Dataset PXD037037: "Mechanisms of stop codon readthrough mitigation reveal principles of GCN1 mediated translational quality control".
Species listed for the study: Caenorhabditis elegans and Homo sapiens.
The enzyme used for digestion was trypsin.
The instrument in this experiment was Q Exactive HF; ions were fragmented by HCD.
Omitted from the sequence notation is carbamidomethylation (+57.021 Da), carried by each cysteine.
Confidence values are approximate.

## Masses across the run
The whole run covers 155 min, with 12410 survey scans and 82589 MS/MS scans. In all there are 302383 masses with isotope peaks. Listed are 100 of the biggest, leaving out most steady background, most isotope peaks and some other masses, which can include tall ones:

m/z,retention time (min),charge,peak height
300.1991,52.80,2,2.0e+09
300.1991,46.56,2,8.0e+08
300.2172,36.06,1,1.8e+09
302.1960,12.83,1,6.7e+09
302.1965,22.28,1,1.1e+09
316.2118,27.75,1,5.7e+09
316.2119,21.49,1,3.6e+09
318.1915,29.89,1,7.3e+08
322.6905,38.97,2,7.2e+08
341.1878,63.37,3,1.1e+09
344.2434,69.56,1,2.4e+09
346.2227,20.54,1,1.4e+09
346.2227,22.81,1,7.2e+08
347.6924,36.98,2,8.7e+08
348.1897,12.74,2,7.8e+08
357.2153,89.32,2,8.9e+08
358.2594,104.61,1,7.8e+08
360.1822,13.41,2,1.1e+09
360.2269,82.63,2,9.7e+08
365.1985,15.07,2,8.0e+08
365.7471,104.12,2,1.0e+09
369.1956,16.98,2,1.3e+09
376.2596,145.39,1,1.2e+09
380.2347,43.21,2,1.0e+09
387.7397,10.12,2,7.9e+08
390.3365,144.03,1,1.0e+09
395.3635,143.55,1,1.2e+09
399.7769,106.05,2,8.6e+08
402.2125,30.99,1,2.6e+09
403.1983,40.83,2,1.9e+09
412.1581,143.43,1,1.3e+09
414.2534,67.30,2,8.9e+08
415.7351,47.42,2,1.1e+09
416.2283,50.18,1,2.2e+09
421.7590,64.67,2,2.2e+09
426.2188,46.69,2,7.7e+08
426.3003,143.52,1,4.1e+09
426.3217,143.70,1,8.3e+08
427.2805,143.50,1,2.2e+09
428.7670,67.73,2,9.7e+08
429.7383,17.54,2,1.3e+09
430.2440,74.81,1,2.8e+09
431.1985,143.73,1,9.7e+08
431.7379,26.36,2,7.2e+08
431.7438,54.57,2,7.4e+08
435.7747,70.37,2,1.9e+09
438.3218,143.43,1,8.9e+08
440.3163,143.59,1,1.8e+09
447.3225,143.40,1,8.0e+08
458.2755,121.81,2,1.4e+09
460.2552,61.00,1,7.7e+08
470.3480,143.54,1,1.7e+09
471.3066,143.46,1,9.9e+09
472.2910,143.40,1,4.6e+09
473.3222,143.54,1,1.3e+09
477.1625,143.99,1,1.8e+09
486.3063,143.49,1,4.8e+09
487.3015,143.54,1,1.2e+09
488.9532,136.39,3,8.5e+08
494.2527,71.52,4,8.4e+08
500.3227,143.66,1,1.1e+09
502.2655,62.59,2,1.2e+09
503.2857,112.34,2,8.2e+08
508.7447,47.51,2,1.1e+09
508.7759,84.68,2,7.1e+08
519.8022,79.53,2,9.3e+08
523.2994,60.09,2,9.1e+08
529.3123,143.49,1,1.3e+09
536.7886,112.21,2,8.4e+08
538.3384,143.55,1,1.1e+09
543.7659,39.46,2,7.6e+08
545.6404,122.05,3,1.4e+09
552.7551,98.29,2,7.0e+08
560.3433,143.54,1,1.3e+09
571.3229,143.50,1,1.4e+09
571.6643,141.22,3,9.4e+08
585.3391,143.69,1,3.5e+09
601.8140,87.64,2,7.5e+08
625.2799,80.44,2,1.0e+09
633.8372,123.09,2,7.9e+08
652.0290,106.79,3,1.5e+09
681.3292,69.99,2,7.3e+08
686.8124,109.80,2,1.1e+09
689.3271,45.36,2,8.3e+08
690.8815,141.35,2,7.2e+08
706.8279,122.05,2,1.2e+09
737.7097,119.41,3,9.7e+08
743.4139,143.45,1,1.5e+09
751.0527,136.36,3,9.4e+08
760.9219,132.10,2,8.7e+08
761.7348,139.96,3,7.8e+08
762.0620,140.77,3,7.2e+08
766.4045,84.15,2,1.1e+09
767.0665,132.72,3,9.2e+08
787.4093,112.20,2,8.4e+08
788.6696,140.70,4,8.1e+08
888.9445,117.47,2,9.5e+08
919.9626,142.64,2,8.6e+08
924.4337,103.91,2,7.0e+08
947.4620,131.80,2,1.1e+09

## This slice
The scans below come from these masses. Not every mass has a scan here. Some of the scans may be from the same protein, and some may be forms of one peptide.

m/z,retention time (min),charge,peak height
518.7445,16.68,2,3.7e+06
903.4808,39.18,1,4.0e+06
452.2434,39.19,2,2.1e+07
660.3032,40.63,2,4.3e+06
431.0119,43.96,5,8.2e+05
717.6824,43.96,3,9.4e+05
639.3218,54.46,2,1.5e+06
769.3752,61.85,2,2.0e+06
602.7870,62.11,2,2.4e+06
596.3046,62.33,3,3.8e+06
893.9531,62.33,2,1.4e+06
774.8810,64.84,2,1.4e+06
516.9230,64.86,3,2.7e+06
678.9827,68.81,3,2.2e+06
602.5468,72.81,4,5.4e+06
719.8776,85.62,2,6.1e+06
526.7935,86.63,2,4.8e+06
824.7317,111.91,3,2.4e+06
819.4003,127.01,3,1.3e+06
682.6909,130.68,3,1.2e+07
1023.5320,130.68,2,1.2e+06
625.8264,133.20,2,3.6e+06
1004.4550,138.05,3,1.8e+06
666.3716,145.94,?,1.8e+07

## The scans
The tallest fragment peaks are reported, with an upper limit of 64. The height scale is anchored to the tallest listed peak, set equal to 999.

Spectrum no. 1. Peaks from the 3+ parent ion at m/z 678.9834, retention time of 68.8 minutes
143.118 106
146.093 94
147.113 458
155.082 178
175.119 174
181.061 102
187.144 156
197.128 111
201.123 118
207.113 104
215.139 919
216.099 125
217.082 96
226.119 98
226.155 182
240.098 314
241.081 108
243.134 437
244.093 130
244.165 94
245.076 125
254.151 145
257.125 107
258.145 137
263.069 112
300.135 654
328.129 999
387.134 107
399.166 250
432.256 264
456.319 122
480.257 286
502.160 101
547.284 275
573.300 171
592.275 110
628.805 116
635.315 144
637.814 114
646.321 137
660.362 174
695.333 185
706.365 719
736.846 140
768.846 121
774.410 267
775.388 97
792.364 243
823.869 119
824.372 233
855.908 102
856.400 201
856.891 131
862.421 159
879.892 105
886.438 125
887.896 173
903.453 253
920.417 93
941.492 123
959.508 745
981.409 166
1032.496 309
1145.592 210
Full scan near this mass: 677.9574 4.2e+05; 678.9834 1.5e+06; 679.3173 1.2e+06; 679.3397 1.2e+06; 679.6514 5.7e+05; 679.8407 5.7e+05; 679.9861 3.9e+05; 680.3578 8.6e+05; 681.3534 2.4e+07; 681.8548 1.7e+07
Assignment: LEQQM(ox)DELEENIDREK
Confidence: confident
Annotated peaks:
147.113 → y1
432.256 → y3
547.284 → y4
660.362 → y5
774.410 → y6
903.453 → y7
1032.496 → y8
637.814 → y10(2+)
695.333 → y11(2+)
768.846 → y12(2+)
243.134 → b2
258.145 → y2-H2O
628.805 → y10-H2O(2+)
736.846 → y12-CH4SO(2+)
823.869 → y13-H2O(2+)
887.896 → y14-H2O(2+)
215.139 → a2
824.372 → y13-H2O(2+) 13C

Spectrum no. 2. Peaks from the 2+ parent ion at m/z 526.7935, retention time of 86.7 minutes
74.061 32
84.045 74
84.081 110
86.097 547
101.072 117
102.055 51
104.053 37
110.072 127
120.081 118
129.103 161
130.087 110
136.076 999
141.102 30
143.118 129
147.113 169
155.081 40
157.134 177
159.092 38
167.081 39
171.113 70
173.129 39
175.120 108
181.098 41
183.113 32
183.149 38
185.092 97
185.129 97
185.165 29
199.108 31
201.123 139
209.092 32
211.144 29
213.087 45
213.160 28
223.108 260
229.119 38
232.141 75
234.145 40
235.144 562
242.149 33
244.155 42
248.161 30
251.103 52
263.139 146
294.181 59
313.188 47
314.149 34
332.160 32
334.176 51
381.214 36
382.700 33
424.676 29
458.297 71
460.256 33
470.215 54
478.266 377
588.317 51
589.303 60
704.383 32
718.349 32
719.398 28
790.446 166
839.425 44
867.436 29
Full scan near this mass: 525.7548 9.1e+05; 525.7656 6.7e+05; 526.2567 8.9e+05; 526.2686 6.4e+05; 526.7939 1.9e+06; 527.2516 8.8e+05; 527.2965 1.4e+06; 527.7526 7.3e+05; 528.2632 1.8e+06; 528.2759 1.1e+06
Assignment: YVALQPSFK
Confidence: confident
Annotated peaks:
147.113 → y1
294.181 → y2
381.214 → y3
478.266 → y4
790.446 → y7
263.139 → b2
334.176 → b3
129.103 → y1-H2O
130.087 → y1-NH3
460.256 → y4-H2O
588.317 → y5-H2O
589.303 → y5-NH3
235.144 → a2
143.118 → int(VA-CO)
157.134 → int(AL-CO)
167.081 → int(PS-H2O)
171.113 → int(VA)
185.092 → int(PS)
185.129 → int(AL)
242.149 → int(LQ)
313.188 → int(ALQ)
314.149 → int(PSF-H2O)
332.160 → int(PSF)
84.045 → imm. Q-NH3
84.081 → imm. K-NH3
86.097 → imm. L/I
101.072 → imm. Q
120.081 → imm. F
136.076 → imm. Y

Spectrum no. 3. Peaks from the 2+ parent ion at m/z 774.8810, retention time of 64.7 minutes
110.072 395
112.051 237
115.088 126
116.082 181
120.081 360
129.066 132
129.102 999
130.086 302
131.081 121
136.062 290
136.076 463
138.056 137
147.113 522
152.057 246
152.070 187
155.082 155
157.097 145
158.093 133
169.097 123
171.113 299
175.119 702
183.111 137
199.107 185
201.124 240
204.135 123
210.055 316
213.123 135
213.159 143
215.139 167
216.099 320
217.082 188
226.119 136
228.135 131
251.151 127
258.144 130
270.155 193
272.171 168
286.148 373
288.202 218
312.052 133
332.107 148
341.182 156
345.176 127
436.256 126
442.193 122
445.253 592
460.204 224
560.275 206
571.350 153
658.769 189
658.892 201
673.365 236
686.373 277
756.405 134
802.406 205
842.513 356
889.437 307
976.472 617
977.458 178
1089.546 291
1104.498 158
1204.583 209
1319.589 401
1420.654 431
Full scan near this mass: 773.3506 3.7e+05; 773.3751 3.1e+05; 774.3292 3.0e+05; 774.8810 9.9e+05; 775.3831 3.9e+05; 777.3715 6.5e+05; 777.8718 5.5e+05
Assignment: KTDDLSSELDAAQR
Confidence: confident
Annotated peaks:
175.119 → y1
445.253 → y4
560.275 → y5
673.365 → y6
802.406 → y7
889.437 → y8
976.472 → y9
1089.546 → y10
1204.583 → y11
1319.589 → y12
1420.654 → y13
345.176 → b3
460.204 → b4
1104.498 → b10
158.093 → y1-NH3
286.148 → y2-NH3
213.123 → b2-NH3
442.193 → b4-H2O
332.107 → int(TDD)

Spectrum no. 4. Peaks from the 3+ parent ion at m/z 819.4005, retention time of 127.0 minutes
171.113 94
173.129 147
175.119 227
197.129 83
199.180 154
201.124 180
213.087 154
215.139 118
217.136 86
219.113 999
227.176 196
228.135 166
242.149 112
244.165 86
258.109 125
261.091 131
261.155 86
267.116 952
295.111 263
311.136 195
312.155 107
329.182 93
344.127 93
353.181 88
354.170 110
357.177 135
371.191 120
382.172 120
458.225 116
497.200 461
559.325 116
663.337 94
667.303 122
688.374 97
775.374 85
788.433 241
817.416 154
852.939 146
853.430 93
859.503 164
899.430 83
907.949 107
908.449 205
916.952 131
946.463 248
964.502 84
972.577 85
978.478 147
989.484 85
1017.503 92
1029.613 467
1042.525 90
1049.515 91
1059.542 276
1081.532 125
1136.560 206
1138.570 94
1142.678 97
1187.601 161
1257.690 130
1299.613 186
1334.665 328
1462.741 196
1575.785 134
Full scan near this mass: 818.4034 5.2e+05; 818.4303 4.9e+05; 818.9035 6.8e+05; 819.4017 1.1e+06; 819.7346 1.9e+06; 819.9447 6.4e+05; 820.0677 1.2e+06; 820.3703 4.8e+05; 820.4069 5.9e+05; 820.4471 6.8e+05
Assignment: YMETVQELQFQIEEEQRQK
Confidence: confident
Annotated peaks:
559.325 → y4
688.374 → y5
817.416 → y6
946.463 → y7
1059.542 → y8
1187.601 → y9
1334.665 → y10
1462.741 → y11
1575.785 → y12
852.939 → y13(2+)
916.952 → y14(2+)
1081.532 → y17(2+)
295.111 → b2
1042.525 → y8-NH3
907.949 → y14-H2O(2+)
908.449 → y14-NH3(2+)
267.116 → a2
329.182 → int(TVQ)
353.181 → int(QEL-H2O)
357.177 → int(VQE)
371.191 → int(QEL)
458.225 → int(ETVQ)

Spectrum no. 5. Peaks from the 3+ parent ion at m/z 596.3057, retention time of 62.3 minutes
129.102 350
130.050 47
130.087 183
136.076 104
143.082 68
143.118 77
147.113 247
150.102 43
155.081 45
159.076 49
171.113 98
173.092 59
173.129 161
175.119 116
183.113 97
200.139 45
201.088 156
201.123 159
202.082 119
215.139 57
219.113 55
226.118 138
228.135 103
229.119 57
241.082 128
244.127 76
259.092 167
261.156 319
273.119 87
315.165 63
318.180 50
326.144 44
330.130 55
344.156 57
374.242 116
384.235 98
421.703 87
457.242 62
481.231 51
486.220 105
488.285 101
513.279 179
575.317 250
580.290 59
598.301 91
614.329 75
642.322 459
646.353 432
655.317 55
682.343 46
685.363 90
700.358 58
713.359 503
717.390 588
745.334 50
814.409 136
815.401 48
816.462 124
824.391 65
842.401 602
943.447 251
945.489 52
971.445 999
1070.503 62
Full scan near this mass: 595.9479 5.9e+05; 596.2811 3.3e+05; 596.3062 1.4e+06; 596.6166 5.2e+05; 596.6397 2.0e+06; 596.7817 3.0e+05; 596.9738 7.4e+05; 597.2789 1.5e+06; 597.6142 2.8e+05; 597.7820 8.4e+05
Assignment: RQVEEAEEVAASNLNK
Confidence: confident
Annotated peaks:
147.113 → y1
261.156 → y2
374.242 → y3
488.285 → y4
575.317 → y5
646.353 → y6
717.390 → y7
816.462 → y8
945.489 → y9
384.235 → b3
513.279 → b4
642.322 → b5
713.359 → b6
842.401 → b7
421.703 → b7(2+)
971.445 → b8
486.220 → b8(2+)
1070.503 → b9
129.102 → y1-H2O
130.087 → y1-NH3
244.127 → y2-NH3
315.165 → y6-NH3(2+)
700.358 → y7-NH3
824.391 → b7-H2O
614.329 → a5
685.363 → a6
814.409 → a7
943.447 → a8
143.082 → int(AA)
143.118 → int(VA-CO)
159.076 → int(AS)
171.113 → int(VA)
173.092 → int(EA-CO)
200.139 → int(QV-CO)
201.088 → int(EA)
201.123 → int(VE-CO)
202.082 → int(SN)
228.135 → int(QV)
229.119 → int(VE)
241.082 → int(EE-H2O)
259.092 → int(EE)
273.119 → int(ASN)
330.130 → int(EEA)
344.156 → int(AASN)

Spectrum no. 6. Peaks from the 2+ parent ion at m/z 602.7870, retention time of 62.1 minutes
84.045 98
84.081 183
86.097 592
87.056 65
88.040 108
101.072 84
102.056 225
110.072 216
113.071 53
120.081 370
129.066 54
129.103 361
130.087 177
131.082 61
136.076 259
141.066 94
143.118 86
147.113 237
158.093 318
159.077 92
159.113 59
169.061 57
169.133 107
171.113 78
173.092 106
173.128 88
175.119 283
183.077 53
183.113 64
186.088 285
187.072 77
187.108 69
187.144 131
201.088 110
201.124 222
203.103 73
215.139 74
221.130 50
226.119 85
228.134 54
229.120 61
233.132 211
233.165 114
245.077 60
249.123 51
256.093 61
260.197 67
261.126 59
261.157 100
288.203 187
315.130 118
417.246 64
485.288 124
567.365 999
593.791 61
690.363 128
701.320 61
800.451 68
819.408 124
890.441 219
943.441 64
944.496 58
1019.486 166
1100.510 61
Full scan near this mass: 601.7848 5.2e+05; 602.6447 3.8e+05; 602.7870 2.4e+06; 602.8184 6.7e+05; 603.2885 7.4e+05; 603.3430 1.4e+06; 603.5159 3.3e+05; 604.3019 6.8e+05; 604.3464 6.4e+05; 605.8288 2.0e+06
Assignment: NAEAECIELR
Confidence: confident
Annotated peaks:
175.119 → y1
288.203 → y2
417.246 → y3
690.363 → y5
819.408 → y6
890.441 → y7
1019.486 → y8
186.088 → b2
315.130 → b3
169.061 → b2-NH3
87.056 → a1
158.093 → a2
84.045 → imm. E-H2O
86.097 → imm. L/I
102.056 → imm. E

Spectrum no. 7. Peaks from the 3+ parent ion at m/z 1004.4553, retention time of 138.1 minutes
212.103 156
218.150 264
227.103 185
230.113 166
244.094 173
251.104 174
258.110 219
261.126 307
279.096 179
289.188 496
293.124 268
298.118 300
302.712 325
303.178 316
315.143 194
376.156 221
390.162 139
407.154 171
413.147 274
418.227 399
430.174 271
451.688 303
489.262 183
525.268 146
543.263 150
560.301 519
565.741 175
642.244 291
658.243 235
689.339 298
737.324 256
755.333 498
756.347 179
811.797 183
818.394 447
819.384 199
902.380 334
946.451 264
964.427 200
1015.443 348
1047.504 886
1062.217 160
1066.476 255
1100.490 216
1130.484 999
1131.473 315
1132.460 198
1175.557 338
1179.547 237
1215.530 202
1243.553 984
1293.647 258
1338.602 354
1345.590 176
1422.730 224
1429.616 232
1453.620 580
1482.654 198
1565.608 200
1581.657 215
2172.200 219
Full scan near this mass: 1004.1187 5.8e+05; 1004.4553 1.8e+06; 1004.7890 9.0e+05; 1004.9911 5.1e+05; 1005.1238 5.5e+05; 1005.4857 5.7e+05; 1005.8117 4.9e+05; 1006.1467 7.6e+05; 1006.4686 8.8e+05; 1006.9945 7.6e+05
Assignment: HSTDNSLM(ox)LDIWQDYQTQEEAAEAAK as its M+1 isotope
Confidence: confident
Annotated peaks:
218.150 → y2
289.188 → y3
418.227 → y4
489.262 → y5
560.301 → y6
689.339 → y7
818.394 → y8
946.451 → y9
1047.504 → y10
1175.557 → y11
1338.602 → y12
1453.620 → y13
642.244 → b6
755.333 → b7
902.380 → b8
451.688 → b8(2+)
1015.443 → b9
1130.484 → b10
565.741 → b10(2+)
1243.553 → b11
1429.616 → b12
737.324 → b7-H2O
1066.476 → b10-CH4SO
212.103 → int(QT-H2O)
230.113 → int(QT)
244.094 → int(QD)
251.104 → int(DY-CO)
258.110 → int(QE)
261.126 → int(LM(ox))
279.096 → int(DY)
315.143 → int(WQ)
376.156 → int(M(ox)LD)
407.154 → int(QDY)
430.174 → int(WQD)

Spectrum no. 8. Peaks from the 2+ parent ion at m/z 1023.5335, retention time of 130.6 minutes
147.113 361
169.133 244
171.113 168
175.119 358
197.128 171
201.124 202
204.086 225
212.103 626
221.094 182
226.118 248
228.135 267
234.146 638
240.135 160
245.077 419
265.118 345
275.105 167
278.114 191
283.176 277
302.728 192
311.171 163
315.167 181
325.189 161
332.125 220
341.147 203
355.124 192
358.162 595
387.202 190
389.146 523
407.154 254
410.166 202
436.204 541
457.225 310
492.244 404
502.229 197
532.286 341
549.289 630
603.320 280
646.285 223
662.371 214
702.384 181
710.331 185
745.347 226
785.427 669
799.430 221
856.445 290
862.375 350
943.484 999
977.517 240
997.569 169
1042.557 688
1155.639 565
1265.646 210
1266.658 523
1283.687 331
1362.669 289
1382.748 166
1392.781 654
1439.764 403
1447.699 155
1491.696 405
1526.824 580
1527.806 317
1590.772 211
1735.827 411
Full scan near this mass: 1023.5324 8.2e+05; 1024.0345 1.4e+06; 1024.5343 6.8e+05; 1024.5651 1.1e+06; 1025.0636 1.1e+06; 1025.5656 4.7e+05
Assignment: EYGGLSGVQLVSGHILSDSK
Confidence: confident
Annotated peaks:
147.113 → y1
234.146 → y2
436.204 → y4
549.289 → y5
662.371 → y6
799.430 → y7
856.445 → y8
943.484 → y9
1042.557 → y10
1155.639 → y11
1283.687 → y12
1382.748 → y13
1439.764 → y14
1526.824 → y15
407.154 → b4
1266.658 → y12-NH3
275.105 → b2-H2O
332.125 → b3-H2O
389.146 → b4-H2O
502.229 → b5-H2O
646.285 → b7-H2O
745.347 → b8-H2O
265.118 → a2
171.113 → int(GL)
201.124 → int(LS)
221.094 → int(YG)
228.135 → int(VQ)
278.114 → int(YGG)
315.167 → int(GGLS)

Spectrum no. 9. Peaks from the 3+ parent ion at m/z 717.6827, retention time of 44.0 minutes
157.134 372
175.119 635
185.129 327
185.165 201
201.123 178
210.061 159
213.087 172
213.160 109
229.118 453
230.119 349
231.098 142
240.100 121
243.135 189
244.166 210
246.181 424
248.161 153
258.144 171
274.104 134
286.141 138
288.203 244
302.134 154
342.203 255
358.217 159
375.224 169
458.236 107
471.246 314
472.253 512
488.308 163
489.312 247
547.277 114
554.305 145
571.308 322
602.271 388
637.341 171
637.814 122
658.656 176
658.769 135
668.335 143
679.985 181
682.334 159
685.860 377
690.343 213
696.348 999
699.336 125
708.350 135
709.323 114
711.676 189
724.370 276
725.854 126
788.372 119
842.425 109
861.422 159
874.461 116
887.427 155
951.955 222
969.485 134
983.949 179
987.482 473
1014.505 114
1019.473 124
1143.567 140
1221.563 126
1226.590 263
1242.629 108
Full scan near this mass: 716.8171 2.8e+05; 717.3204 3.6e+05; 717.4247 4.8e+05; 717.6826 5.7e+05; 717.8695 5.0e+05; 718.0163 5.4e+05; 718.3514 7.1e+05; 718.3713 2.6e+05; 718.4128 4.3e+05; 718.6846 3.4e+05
Assignment: LAEELRQEQEHSM(ox)HIER
Confidence: probable
Annotated peaks:
175.119 → y1
554.305 → y4
788.372 → y6
983.949 → y15(2+)
1019.473 → y16(2+)
679.985 → y16(3+)
185.129 → b2
1226.590 → b10
682.334 → b11(2+)
725.854 → b12(2+)
637.341 → y5-CH4SO
724.370 → y6-CH4SO
951.955 → y15-CH4SO(2+)
987.482 → y16-CH4SO(2+)
157.134 → a2
696.348 → p-CH4SO(3+)
711.676 → p-H2O(3+)

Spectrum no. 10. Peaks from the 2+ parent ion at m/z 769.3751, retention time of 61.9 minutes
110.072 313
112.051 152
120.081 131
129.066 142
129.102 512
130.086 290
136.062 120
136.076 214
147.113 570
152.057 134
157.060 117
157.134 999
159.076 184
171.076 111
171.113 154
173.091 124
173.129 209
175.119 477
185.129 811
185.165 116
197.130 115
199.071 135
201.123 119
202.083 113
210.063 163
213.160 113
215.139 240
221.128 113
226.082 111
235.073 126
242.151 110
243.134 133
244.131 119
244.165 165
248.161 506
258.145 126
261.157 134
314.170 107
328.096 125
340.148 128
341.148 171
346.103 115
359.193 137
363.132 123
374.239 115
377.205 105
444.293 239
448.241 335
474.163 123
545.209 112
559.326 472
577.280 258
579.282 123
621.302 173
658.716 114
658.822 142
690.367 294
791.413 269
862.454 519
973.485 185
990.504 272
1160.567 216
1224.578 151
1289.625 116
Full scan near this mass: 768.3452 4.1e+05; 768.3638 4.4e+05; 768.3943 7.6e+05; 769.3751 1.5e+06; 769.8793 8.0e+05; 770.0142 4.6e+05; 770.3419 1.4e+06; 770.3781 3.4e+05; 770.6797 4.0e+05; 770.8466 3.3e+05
Assignment: ALESM(ox)QATLEAETK
Confidence: confident
Annotated peaks:
147.113 → y1
248.161 → y2
377.205 → y3
448.241 → y4
577.280 → y5
690.367 → y6
791.413 → y7
862.454 → y8
990.504 → y9
1224.578 → y11
185.129 → b2
314.170 → b3
129.102 → y1-H2O
130.086 → y1-NH3
359.193 → y3-H2O
973.485 → y9-NH3
1289.625 → y12-CH4SO
157.134 → a2
173.091 → int(AT)
197.130 → int(TL-H2O)
215.139 → int(TL)
235.073 → int(SM(ox))
243.134 → int(LE)
363.132 → int(SM(ox)Q)

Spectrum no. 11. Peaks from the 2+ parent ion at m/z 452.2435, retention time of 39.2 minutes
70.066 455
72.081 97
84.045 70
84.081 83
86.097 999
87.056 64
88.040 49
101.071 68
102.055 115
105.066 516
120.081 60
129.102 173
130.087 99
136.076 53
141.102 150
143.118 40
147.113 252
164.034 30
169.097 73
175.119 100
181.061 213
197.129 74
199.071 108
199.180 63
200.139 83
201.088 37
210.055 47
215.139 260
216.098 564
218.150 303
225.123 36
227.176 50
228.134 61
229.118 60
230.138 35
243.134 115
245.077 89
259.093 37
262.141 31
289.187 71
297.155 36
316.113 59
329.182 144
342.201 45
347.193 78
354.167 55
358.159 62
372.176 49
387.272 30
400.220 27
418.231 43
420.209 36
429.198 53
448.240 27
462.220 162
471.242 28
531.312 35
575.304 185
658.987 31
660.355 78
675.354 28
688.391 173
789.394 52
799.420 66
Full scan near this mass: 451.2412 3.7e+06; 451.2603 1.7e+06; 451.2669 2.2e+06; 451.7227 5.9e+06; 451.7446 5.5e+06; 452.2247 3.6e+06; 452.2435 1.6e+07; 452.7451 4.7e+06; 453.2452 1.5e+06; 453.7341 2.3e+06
Assignment: LEEIEAAK as its M+1 isotope
Confidence: probable
Annotated peaks:
147.113 → y1
218.150 → y2
289.187 → y3
418.231 → y4
531.312 → y5
660.355 → y6
789.394 → y7
243.134 → b2
372.176 → b3
129.102 → y1-H2O
130.087 → y1-NH3
200.139 → y2-H2O
400.220 → y4-H2O
225.123 → b2-H2O
354.167 → b3-H2O
215.139 → a2
84.045 → imm. E-H2O
84.081 → imm. K-NH3
86.097 → imm. L/I
102.055 → imm. E

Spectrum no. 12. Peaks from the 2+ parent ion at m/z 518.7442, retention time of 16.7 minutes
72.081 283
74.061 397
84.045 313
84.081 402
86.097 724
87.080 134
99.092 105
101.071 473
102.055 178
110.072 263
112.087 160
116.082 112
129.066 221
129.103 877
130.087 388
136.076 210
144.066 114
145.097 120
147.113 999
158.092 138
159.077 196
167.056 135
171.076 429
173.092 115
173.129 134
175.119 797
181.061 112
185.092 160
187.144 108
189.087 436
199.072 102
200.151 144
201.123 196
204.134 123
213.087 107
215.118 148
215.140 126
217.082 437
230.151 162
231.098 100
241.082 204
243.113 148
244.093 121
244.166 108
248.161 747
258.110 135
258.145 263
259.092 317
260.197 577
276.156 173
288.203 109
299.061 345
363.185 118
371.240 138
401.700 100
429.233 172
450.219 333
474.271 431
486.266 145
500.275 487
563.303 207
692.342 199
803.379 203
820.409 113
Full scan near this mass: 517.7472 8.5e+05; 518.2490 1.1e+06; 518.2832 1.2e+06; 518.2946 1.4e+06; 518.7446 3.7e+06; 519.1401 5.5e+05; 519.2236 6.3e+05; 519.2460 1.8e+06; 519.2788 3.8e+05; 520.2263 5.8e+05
Assignment: TDQELSDTK
Confidence: confident
Annotated peaks:
147.113 → y1
248.161 → y2
363.185 → y3
450.219 → y4
563.303 → y5
692.342 → y6
820.409 → y7
217.082 → b2
129.103 → y1-H2O
130.087 → y1-NH3
230.151 → y2-H2O
803.379 → y7-NH3
401.700 → y7-H2O(2+)
199.072 → b2-H2O
74.061 → a1
189.087 → a2
84.045 → imm. E-H2O
84.081 → imm. K-NH3
86.097 → imm. L/I
101.071 → imm. Q
102.055 → imm. E

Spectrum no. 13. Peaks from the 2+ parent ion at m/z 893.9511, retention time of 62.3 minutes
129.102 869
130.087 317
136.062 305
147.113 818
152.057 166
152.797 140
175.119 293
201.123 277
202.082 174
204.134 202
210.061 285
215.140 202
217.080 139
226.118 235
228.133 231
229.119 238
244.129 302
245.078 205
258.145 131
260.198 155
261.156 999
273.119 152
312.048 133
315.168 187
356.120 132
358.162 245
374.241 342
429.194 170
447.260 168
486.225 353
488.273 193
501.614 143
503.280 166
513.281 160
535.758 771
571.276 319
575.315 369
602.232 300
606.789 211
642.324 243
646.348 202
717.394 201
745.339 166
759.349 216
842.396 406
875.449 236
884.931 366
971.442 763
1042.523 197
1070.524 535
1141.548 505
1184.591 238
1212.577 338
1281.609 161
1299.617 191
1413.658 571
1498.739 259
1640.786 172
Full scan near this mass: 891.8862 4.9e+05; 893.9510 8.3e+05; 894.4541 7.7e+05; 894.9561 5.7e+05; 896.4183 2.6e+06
The same neutral mass as scan 5, in a different charge state and at about the same time. The peaks in common include scan 5's b9, y1, y2, y3, y4, y5, y6 and y7.
Assignment: RQVEEAEEVAASNLNK
Confidence: confident
Annotated peaks:
147.113 → y1
261.156 → y2
374.241 → y3
488.273 → y4
575.315 → y5
646.348 → y6
717.394 → y7
513.281 → b4
642.324 → b5
842.396 → b7
971.442 → b8
486.225 → b8(2+)
1070.524 → b9
535.758 → b9(2+)
1141.548 → b10
571.276 → b10(2+)
1212.577 → b11
606.789 → b11(2+)
1299.617 → b12
1413.658 → b13
1640.786 → b15
129.102 → y1-H2O
130.087 → y1-NH3
244.129 → y2-NH3
1281.609 → b12-H2O
1184.591 → a11
884.931 → p-H2O(2+)
201.123 → int(VE-CO)
202.082 → int(SN)
228.133 → int(QV)
229.119 → int(VE)
273.119 → int(ASN)
315.168 → int(SNL)
358.162 → int(VEE)

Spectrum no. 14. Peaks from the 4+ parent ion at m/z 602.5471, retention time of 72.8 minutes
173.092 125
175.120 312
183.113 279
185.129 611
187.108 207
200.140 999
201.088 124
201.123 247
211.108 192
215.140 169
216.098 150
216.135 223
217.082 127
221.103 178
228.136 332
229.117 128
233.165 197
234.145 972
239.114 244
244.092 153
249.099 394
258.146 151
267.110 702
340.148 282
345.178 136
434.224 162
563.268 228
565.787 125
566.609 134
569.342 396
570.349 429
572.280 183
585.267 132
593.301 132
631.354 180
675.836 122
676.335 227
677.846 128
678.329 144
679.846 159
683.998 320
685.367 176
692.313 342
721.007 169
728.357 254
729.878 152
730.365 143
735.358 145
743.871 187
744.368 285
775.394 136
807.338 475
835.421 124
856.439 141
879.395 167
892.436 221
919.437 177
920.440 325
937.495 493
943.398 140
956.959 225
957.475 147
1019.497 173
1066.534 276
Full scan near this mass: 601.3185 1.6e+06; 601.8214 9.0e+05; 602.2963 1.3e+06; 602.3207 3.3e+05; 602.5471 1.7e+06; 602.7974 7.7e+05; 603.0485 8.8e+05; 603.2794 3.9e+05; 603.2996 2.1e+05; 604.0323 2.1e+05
Assignment: NLEHENTILREHLDEEAESK as its M+1 isotope
Confidence: confident
Annotated peaks:
234.145 → y2
434.224 → y4
563.268 → y5
692.313 → y6
807.338 → y7
728.357 → y12(2+)
835.421 → y14(2+)
892.436 → y15(2+)
956.959 → y16(2+)
683.998 → y17(3+)
228.136 → b2
743.871 → b12(2+)
572.280 → b14(3+)
216.135 → y2-H2O
345.178 → y3-H2O
173.092 → y3-H2O(2+)
211.108 → b2-NH3
340.148 → b3-NH3
735.358 → b12-NH3(2+)
200.140 → a2
744.368 → b12(2+) 13C

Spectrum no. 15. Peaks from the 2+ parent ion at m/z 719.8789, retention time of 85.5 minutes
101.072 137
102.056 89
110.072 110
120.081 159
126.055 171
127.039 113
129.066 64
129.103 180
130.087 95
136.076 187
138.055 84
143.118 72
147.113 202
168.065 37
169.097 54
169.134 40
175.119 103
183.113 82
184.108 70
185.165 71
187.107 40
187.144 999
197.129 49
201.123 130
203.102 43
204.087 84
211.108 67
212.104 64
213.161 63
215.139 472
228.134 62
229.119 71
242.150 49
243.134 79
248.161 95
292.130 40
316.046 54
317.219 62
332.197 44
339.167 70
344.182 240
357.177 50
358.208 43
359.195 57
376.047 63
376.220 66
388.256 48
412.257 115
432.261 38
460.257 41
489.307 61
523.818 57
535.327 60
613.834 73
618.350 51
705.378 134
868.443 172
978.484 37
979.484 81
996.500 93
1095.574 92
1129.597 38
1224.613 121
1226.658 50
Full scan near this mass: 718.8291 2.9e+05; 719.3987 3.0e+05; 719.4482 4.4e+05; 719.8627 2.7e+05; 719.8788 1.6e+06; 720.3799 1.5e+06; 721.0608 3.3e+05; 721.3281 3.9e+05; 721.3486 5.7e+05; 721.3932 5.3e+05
Assignment: TIEVQYSELQTK
Confidence: confident
Annotated peaks:
147.113 → y1
248.161 → y2
376.220 → y3
489.307 → y4
618.350 → y5
705.378 → y6
868.443 → y7
996.500 → y8
1095.574 → y9
1224.613 → y10
215.139 → b2
344.182 → b3
129.103 → y1-H2O
130.087 → y1-NH3
358.208 → y3-H2O
359.195 → y3-NH3
978.484 → y8-H2O
979.484 → y8-NH3
197.129 → b2-H2O
187.144 → a2
201.123 → int(EV-CO)
211.108 → int(EV-H2O)
228.134 → int(VQ)
229.119 → int(EV)
242.150 → int(LQ)
243.134 → int(IE)
292.130 → int(QY)
339.167 → int(EVQ-H2O)
357.177 → int(EVQ)
101.072 → imm. Q
102.056 → imm. E
136.076 → imm. Y

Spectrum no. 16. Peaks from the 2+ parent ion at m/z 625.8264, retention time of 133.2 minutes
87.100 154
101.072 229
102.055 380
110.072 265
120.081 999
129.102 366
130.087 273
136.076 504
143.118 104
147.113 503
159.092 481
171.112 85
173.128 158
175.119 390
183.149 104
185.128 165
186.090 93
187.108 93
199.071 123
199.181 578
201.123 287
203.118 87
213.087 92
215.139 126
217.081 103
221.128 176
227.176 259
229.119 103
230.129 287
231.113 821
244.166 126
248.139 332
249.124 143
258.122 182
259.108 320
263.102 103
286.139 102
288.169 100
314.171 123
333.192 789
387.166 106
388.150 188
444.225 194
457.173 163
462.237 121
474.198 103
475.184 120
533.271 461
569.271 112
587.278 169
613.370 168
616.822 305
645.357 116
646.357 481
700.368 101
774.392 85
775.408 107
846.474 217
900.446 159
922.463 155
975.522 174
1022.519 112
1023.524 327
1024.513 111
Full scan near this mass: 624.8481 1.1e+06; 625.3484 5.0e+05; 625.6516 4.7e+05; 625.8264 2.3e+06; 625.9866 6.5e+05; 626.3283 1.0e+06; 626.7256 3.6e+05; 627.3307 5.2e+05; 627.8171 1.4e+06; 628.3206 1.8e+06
Assignment: QFESIIAEWK
Confidence: confident
Annotated peaks:
147.113 → y1
333.192 → y2
462.237 → y3
533.271 → y4
646.357 → y5
846.474 → y7
975.522 → y8
129.102 → y1-H2O
130.087 → y1-NH3
444.225 → y3-H2O
258.122 → b2-H2O
259.108 → b2-NH3
387.166 → b3-H2O
388.150 → b3-NH3
474.198 → b4-H2O
475.184 → b4-NH3
587.278 → b5-H2O
700.368 → b6-H2O
900.446 → b8-H2O
101.072 → a1
248.139 → a2
616.822 → p-H2O(2+)
173.128 → int(SI-CO)
185.128 → int(IA)
199.071 → int(ES-H2O)
199.181 → int(II-CO)
201.123 → int(SI)
217.081 → int(ES)
227.176 → int(II)
314.171 → int(IAE)
102.055 → imm. E
120.081 → imm. F
159.092 → imm. W

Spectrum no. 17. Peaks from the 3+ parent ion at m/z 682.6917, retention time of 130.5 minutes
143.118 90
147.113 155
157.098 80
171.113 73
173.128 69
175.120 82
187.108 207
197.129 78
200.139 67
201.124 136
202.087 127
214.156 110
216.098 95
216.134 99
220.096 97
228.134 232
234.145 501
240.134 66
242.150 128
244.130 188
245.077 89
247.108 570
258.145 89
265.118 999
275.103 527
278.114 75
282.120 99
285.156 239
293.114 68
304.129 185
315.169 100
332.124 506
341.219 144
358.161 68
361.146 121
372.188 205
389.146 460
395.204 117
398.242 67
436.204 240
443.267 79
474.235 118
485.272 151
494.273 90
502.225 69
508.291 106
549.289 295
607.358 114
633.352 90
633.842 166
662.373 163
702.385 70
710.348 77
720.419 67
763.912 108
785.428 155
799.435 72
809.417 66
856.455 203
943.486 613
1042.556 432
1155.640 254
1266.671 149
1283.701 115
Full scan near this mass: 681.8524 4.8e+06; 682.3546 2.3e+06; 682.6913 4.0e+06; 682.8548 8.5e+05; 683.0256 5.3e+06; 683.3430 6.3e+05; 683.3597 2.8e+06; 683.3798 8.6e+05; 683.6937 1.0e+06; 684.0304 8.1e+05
The same neutral mass as scan 8, in a different charge state and at about the same time. Recurring here: that scan's y5, y6, y7, y8, y9, y10, y11 and y12.
Assignment: EYGGLSGVQLVSGHILSDSK
Confidence: confident
Annotated peaks:
147.113 → y1
234.145 → y2
436.204 → y4
549.289 → y5
662.373 → y6
799.435 → y7
856.455 → y8
943.486 → y9
1042.556 → y10
1155.640 → y11
1283.701 → y12
763.912 → y15(2+)
293.114 → b2
216.134 → y2-H2O
1266.671 → y12-NH3
633.352 → y12-H2O(2+)
633.842 → y12-NH3(2+)
275.103 → b2-H2O
332.124 → b3-H2O
389.146 → b4-H2O
265.118 → a2
143.118 → int(GL-CO)
157.098 → int(GV)
171.113 → int(GL)
173.128 → int(LS-CO)
187.108 → int(VS)
200.139 → int(VQ-CO)
201.124 → int(LS)
214.156 → int(QL-CO)
228.134 → int(VQ)
240.134 → int(GLS-H2O)
242.150 → int(QL)
244.130 → int(SGV)
258.145 → int(GLS)
278.114 → int(YGG)
282.120 → int(SGH)
285.156 → int(GVQ)
315.169 → int(GGLS)
341.219 → int(VQL)
372.188 → int(SGVQ)
395.204 → int(SGHI)
398.242 → int(GVQL)

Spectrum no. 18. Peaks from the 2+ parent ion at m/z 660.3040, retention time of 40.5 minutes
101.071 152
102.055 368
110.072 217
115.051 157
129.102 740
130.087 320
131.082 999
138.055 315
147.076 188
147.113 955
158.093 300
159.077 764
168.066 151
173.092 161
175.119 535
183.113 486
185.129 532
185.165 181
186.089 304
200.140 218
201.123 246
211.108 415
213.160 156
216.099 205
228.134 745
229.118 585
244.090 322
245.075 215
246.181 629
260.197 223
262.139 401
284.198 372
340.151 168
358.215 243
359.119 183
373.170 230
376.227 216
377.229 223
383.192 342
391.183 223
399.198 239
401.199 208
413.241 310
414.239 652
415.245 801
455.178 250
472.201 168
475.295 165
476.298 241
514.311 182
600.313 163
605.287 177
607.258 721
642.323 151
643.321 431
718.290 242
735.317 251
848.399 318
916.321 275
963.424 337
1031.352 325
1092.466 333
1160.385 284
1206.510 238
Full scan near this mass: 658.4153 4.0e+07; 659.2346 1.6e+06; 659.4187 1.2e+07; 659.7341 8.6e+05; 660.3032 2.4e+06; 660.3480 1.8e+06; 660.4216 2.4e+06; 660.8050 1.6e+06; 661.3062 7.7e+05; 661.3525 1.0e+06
Assignment: LNEDLQSEEDK
Confidence: confident
Annotated peaks:
147.113 → y1
262.139 → y2
391.183 → y3
607.258 → y5
735.317 → y6
848.399 → y7
963.424 → y8
1092.466 → y9
1206.510 → y10
228.134 → b2
472.201 → b4
129.102 → y1-H2O
130.087 → y1-NH3
373.170 → y3-H2O
718.290 → y6-NH3
211.108 → b2-NH3
340.151 → b3-NH3
455.178 → b4-NH3
200.140 → a2
359.119 → int(NED)
101.071 → imm. Q
102.055 → imm. E

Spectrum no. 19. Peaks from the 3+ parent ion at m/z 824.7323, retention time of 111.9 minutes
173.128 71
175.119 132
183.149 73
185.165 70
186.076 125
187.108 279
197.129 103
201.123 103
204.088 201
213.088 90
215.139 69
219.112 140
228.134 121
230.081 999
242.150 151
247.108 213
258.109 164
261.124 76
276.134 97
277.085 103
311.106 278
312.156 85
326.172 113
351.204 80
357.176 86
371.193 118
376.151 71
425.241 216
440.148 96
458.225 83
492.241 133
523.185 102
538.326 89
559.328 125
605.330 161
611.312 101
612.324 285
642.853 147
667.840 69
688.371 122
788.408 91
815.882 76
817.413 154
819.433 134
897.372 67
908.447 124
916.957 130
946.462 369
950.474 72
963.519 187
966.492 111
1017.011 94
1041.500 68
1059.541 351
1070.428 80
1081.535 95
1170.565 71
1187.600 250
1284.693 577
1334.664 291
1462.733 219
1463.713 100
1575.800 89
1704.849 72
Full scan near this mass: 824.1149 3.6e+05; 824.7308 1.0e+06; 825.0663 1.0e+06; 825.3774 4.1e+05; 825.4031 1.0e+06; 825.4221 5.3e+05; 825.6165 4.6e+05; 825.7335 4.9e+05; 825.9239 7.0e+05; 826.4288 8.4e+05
Against scan 4, this peptide measures about 16.00 Da heavier. Shared peaks include scan 4's y7, y8, y9, y10, y11, y12, y14(2+) and y17(2+). Shifted by that mass: that scan's b2 to 311.106.
Assignment: YM(ox)ETVQELQFQIEEEQRQK
Confidence: confident
Annotated peaks:
559.328 → y4
688.371 → y5
817.413 → y6
946.462 → y7
1059.541 → y8
1187.600 → y9
1334.664 → y10
667.840 → y10(2+)
1462.733 → y11
1575.800 → y12
788.408 → y12(2+)
1704.849 → y13
916.957 → y14(2+)
966.492 → y15(2+)
1017.011 → y16(2+)
1081.535 → y17(2+)
311.106 → b2
440.148 → b3
897.372 → b7
1170.565 → y9-NH3
908.447 → y14-NH3(2+)
247.108 → b2-CH4SO
376.151 → b3-CH4SO
523.185 → b4-H2O
357.176 → int(VQE)
371.193 → int(QEL)
458.225 → int(ETVQ)

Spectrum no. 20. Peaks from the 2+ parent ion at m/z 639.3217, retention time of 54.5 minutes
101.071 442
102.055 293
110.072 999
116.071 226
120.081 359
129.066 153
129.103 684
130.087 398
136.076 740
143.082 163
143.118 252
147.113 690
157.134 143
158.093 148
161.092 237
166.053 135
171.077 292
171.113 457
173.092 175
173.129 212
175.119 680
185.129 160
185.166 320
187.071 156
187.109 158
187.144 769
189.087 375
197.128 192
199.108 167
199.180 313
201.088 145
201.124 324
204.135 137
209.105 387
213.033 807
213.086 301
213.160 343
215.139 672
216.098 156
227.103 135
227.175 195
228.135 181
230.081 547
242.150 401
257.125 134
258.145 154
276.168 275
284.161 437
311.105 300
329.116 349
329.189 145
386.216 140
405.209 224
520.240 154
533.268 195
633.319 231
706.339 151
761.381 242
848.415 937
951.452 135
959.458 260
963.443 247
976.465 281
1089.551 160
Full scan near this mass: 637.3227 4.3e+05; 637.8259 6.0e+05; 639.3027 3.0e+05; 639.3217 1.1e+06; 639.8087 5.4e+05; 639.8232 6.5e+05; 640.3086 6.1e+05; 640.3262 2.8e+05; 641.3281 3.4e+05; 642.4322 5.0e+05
Assignment: STLQSQLDETR
Confidence: confident
Annotated peaks:
175.119 → y1
276.168 → y2
405.209 → y3
520.240 → y4
633.319 → y5
761.381 → y6
848.415 → y7
976.465 → y8
1089.551 → y9
189.087 → b2
158.093 → y1-NH3
959.458 → y8-NH3
171.077 → b2-H2O
284.161 → b3-H2O
161.092 → a2
101.071 → imm. Q
102.055 → imm. E

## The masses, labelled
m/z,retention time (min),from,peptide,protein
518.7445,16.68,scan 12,TDQELSDTK,myo-3
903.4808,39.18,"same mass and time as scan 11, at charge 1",LEEIEAAK as its M+1 isotope,myo-3
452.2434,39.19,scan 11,LEEIEAAK as its M+1 isotope,myo-3
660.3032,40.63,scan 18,LNEDLQSEEDK,myo-3
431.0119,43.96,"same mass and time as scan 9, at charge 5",LAEELRQEQEHSM(ox)HIER,myo-3
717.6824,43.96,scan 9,LAEELRQEQEHSM(ox)HIER,myo-3
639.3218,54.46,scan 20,STLQSQLDETR,myo-3
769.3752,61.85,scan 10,ALESM(ox)QATLEAETK,myo-3
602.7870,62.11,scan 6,NAEAECIELR,myo-3
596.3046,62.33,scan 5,RQVEEAEEVAASNLNK,myo-3
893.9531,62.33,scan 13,RQVEEAEEVAASNLNK,myo-3
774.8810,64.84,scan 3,KTDDLSSELDAAQR,myo-3
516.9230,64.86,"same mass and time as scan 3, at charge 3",KTDDLSSELDAAQR,myo-3
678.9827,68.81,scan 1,LEQQM(ox)DELEENIDREK,myo-3
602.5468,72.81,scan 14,NLEHENTILREHLDEEAESK as its M+1 isotope,myo-3
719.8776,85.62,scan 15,TIEVQYSELQTK,myo-3
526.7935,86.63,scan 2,YVALQPSFK,ddo-3
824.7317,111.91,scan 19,YM(ox)ETVQELQFQIEEEQRQK,myo-3
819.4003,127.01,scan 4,YMETVQELQFQIEEEQRQK,myo-3
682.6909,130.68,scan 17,EYGGLSGVQLVSGHILSDSK,ddo-3
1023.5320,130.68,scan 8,EYGGLSGVQLVSGHILSDSK,ddo-3
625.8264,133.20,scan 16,QFESIIAEWK,myo-3
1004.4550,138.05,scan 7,HSTDNSLM(ox)LDIWQDYQTQEEAAEAAK as its M+1 isotope,myo-3
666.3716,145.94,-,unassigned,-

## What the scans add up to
- Scans 1, 3, 4, 5, 6, 7, 9, 10, 11, 12, 13, 14, 15, 16, 18, 19 and 20: 15 peptides of Myosin-3 (myo-3, P12844). These scans cover residues 616-641, 956-964, 1019-1029, 1040-1055, 1264-1275, 1319-1329, 1348-1367, 1396-1403, 1461-1470, 1472-1485, 1606-1619, 1659-1677, 1714-1723, 1778-1794 and 1893-1908 of its 1969 residues.
- Scans 2, 8 and 17: 2 peptides of D-aspartate oxidase 3 (ddo-3, O01739). These scans cover residues 96-115 and 284-292 of its 383 residues.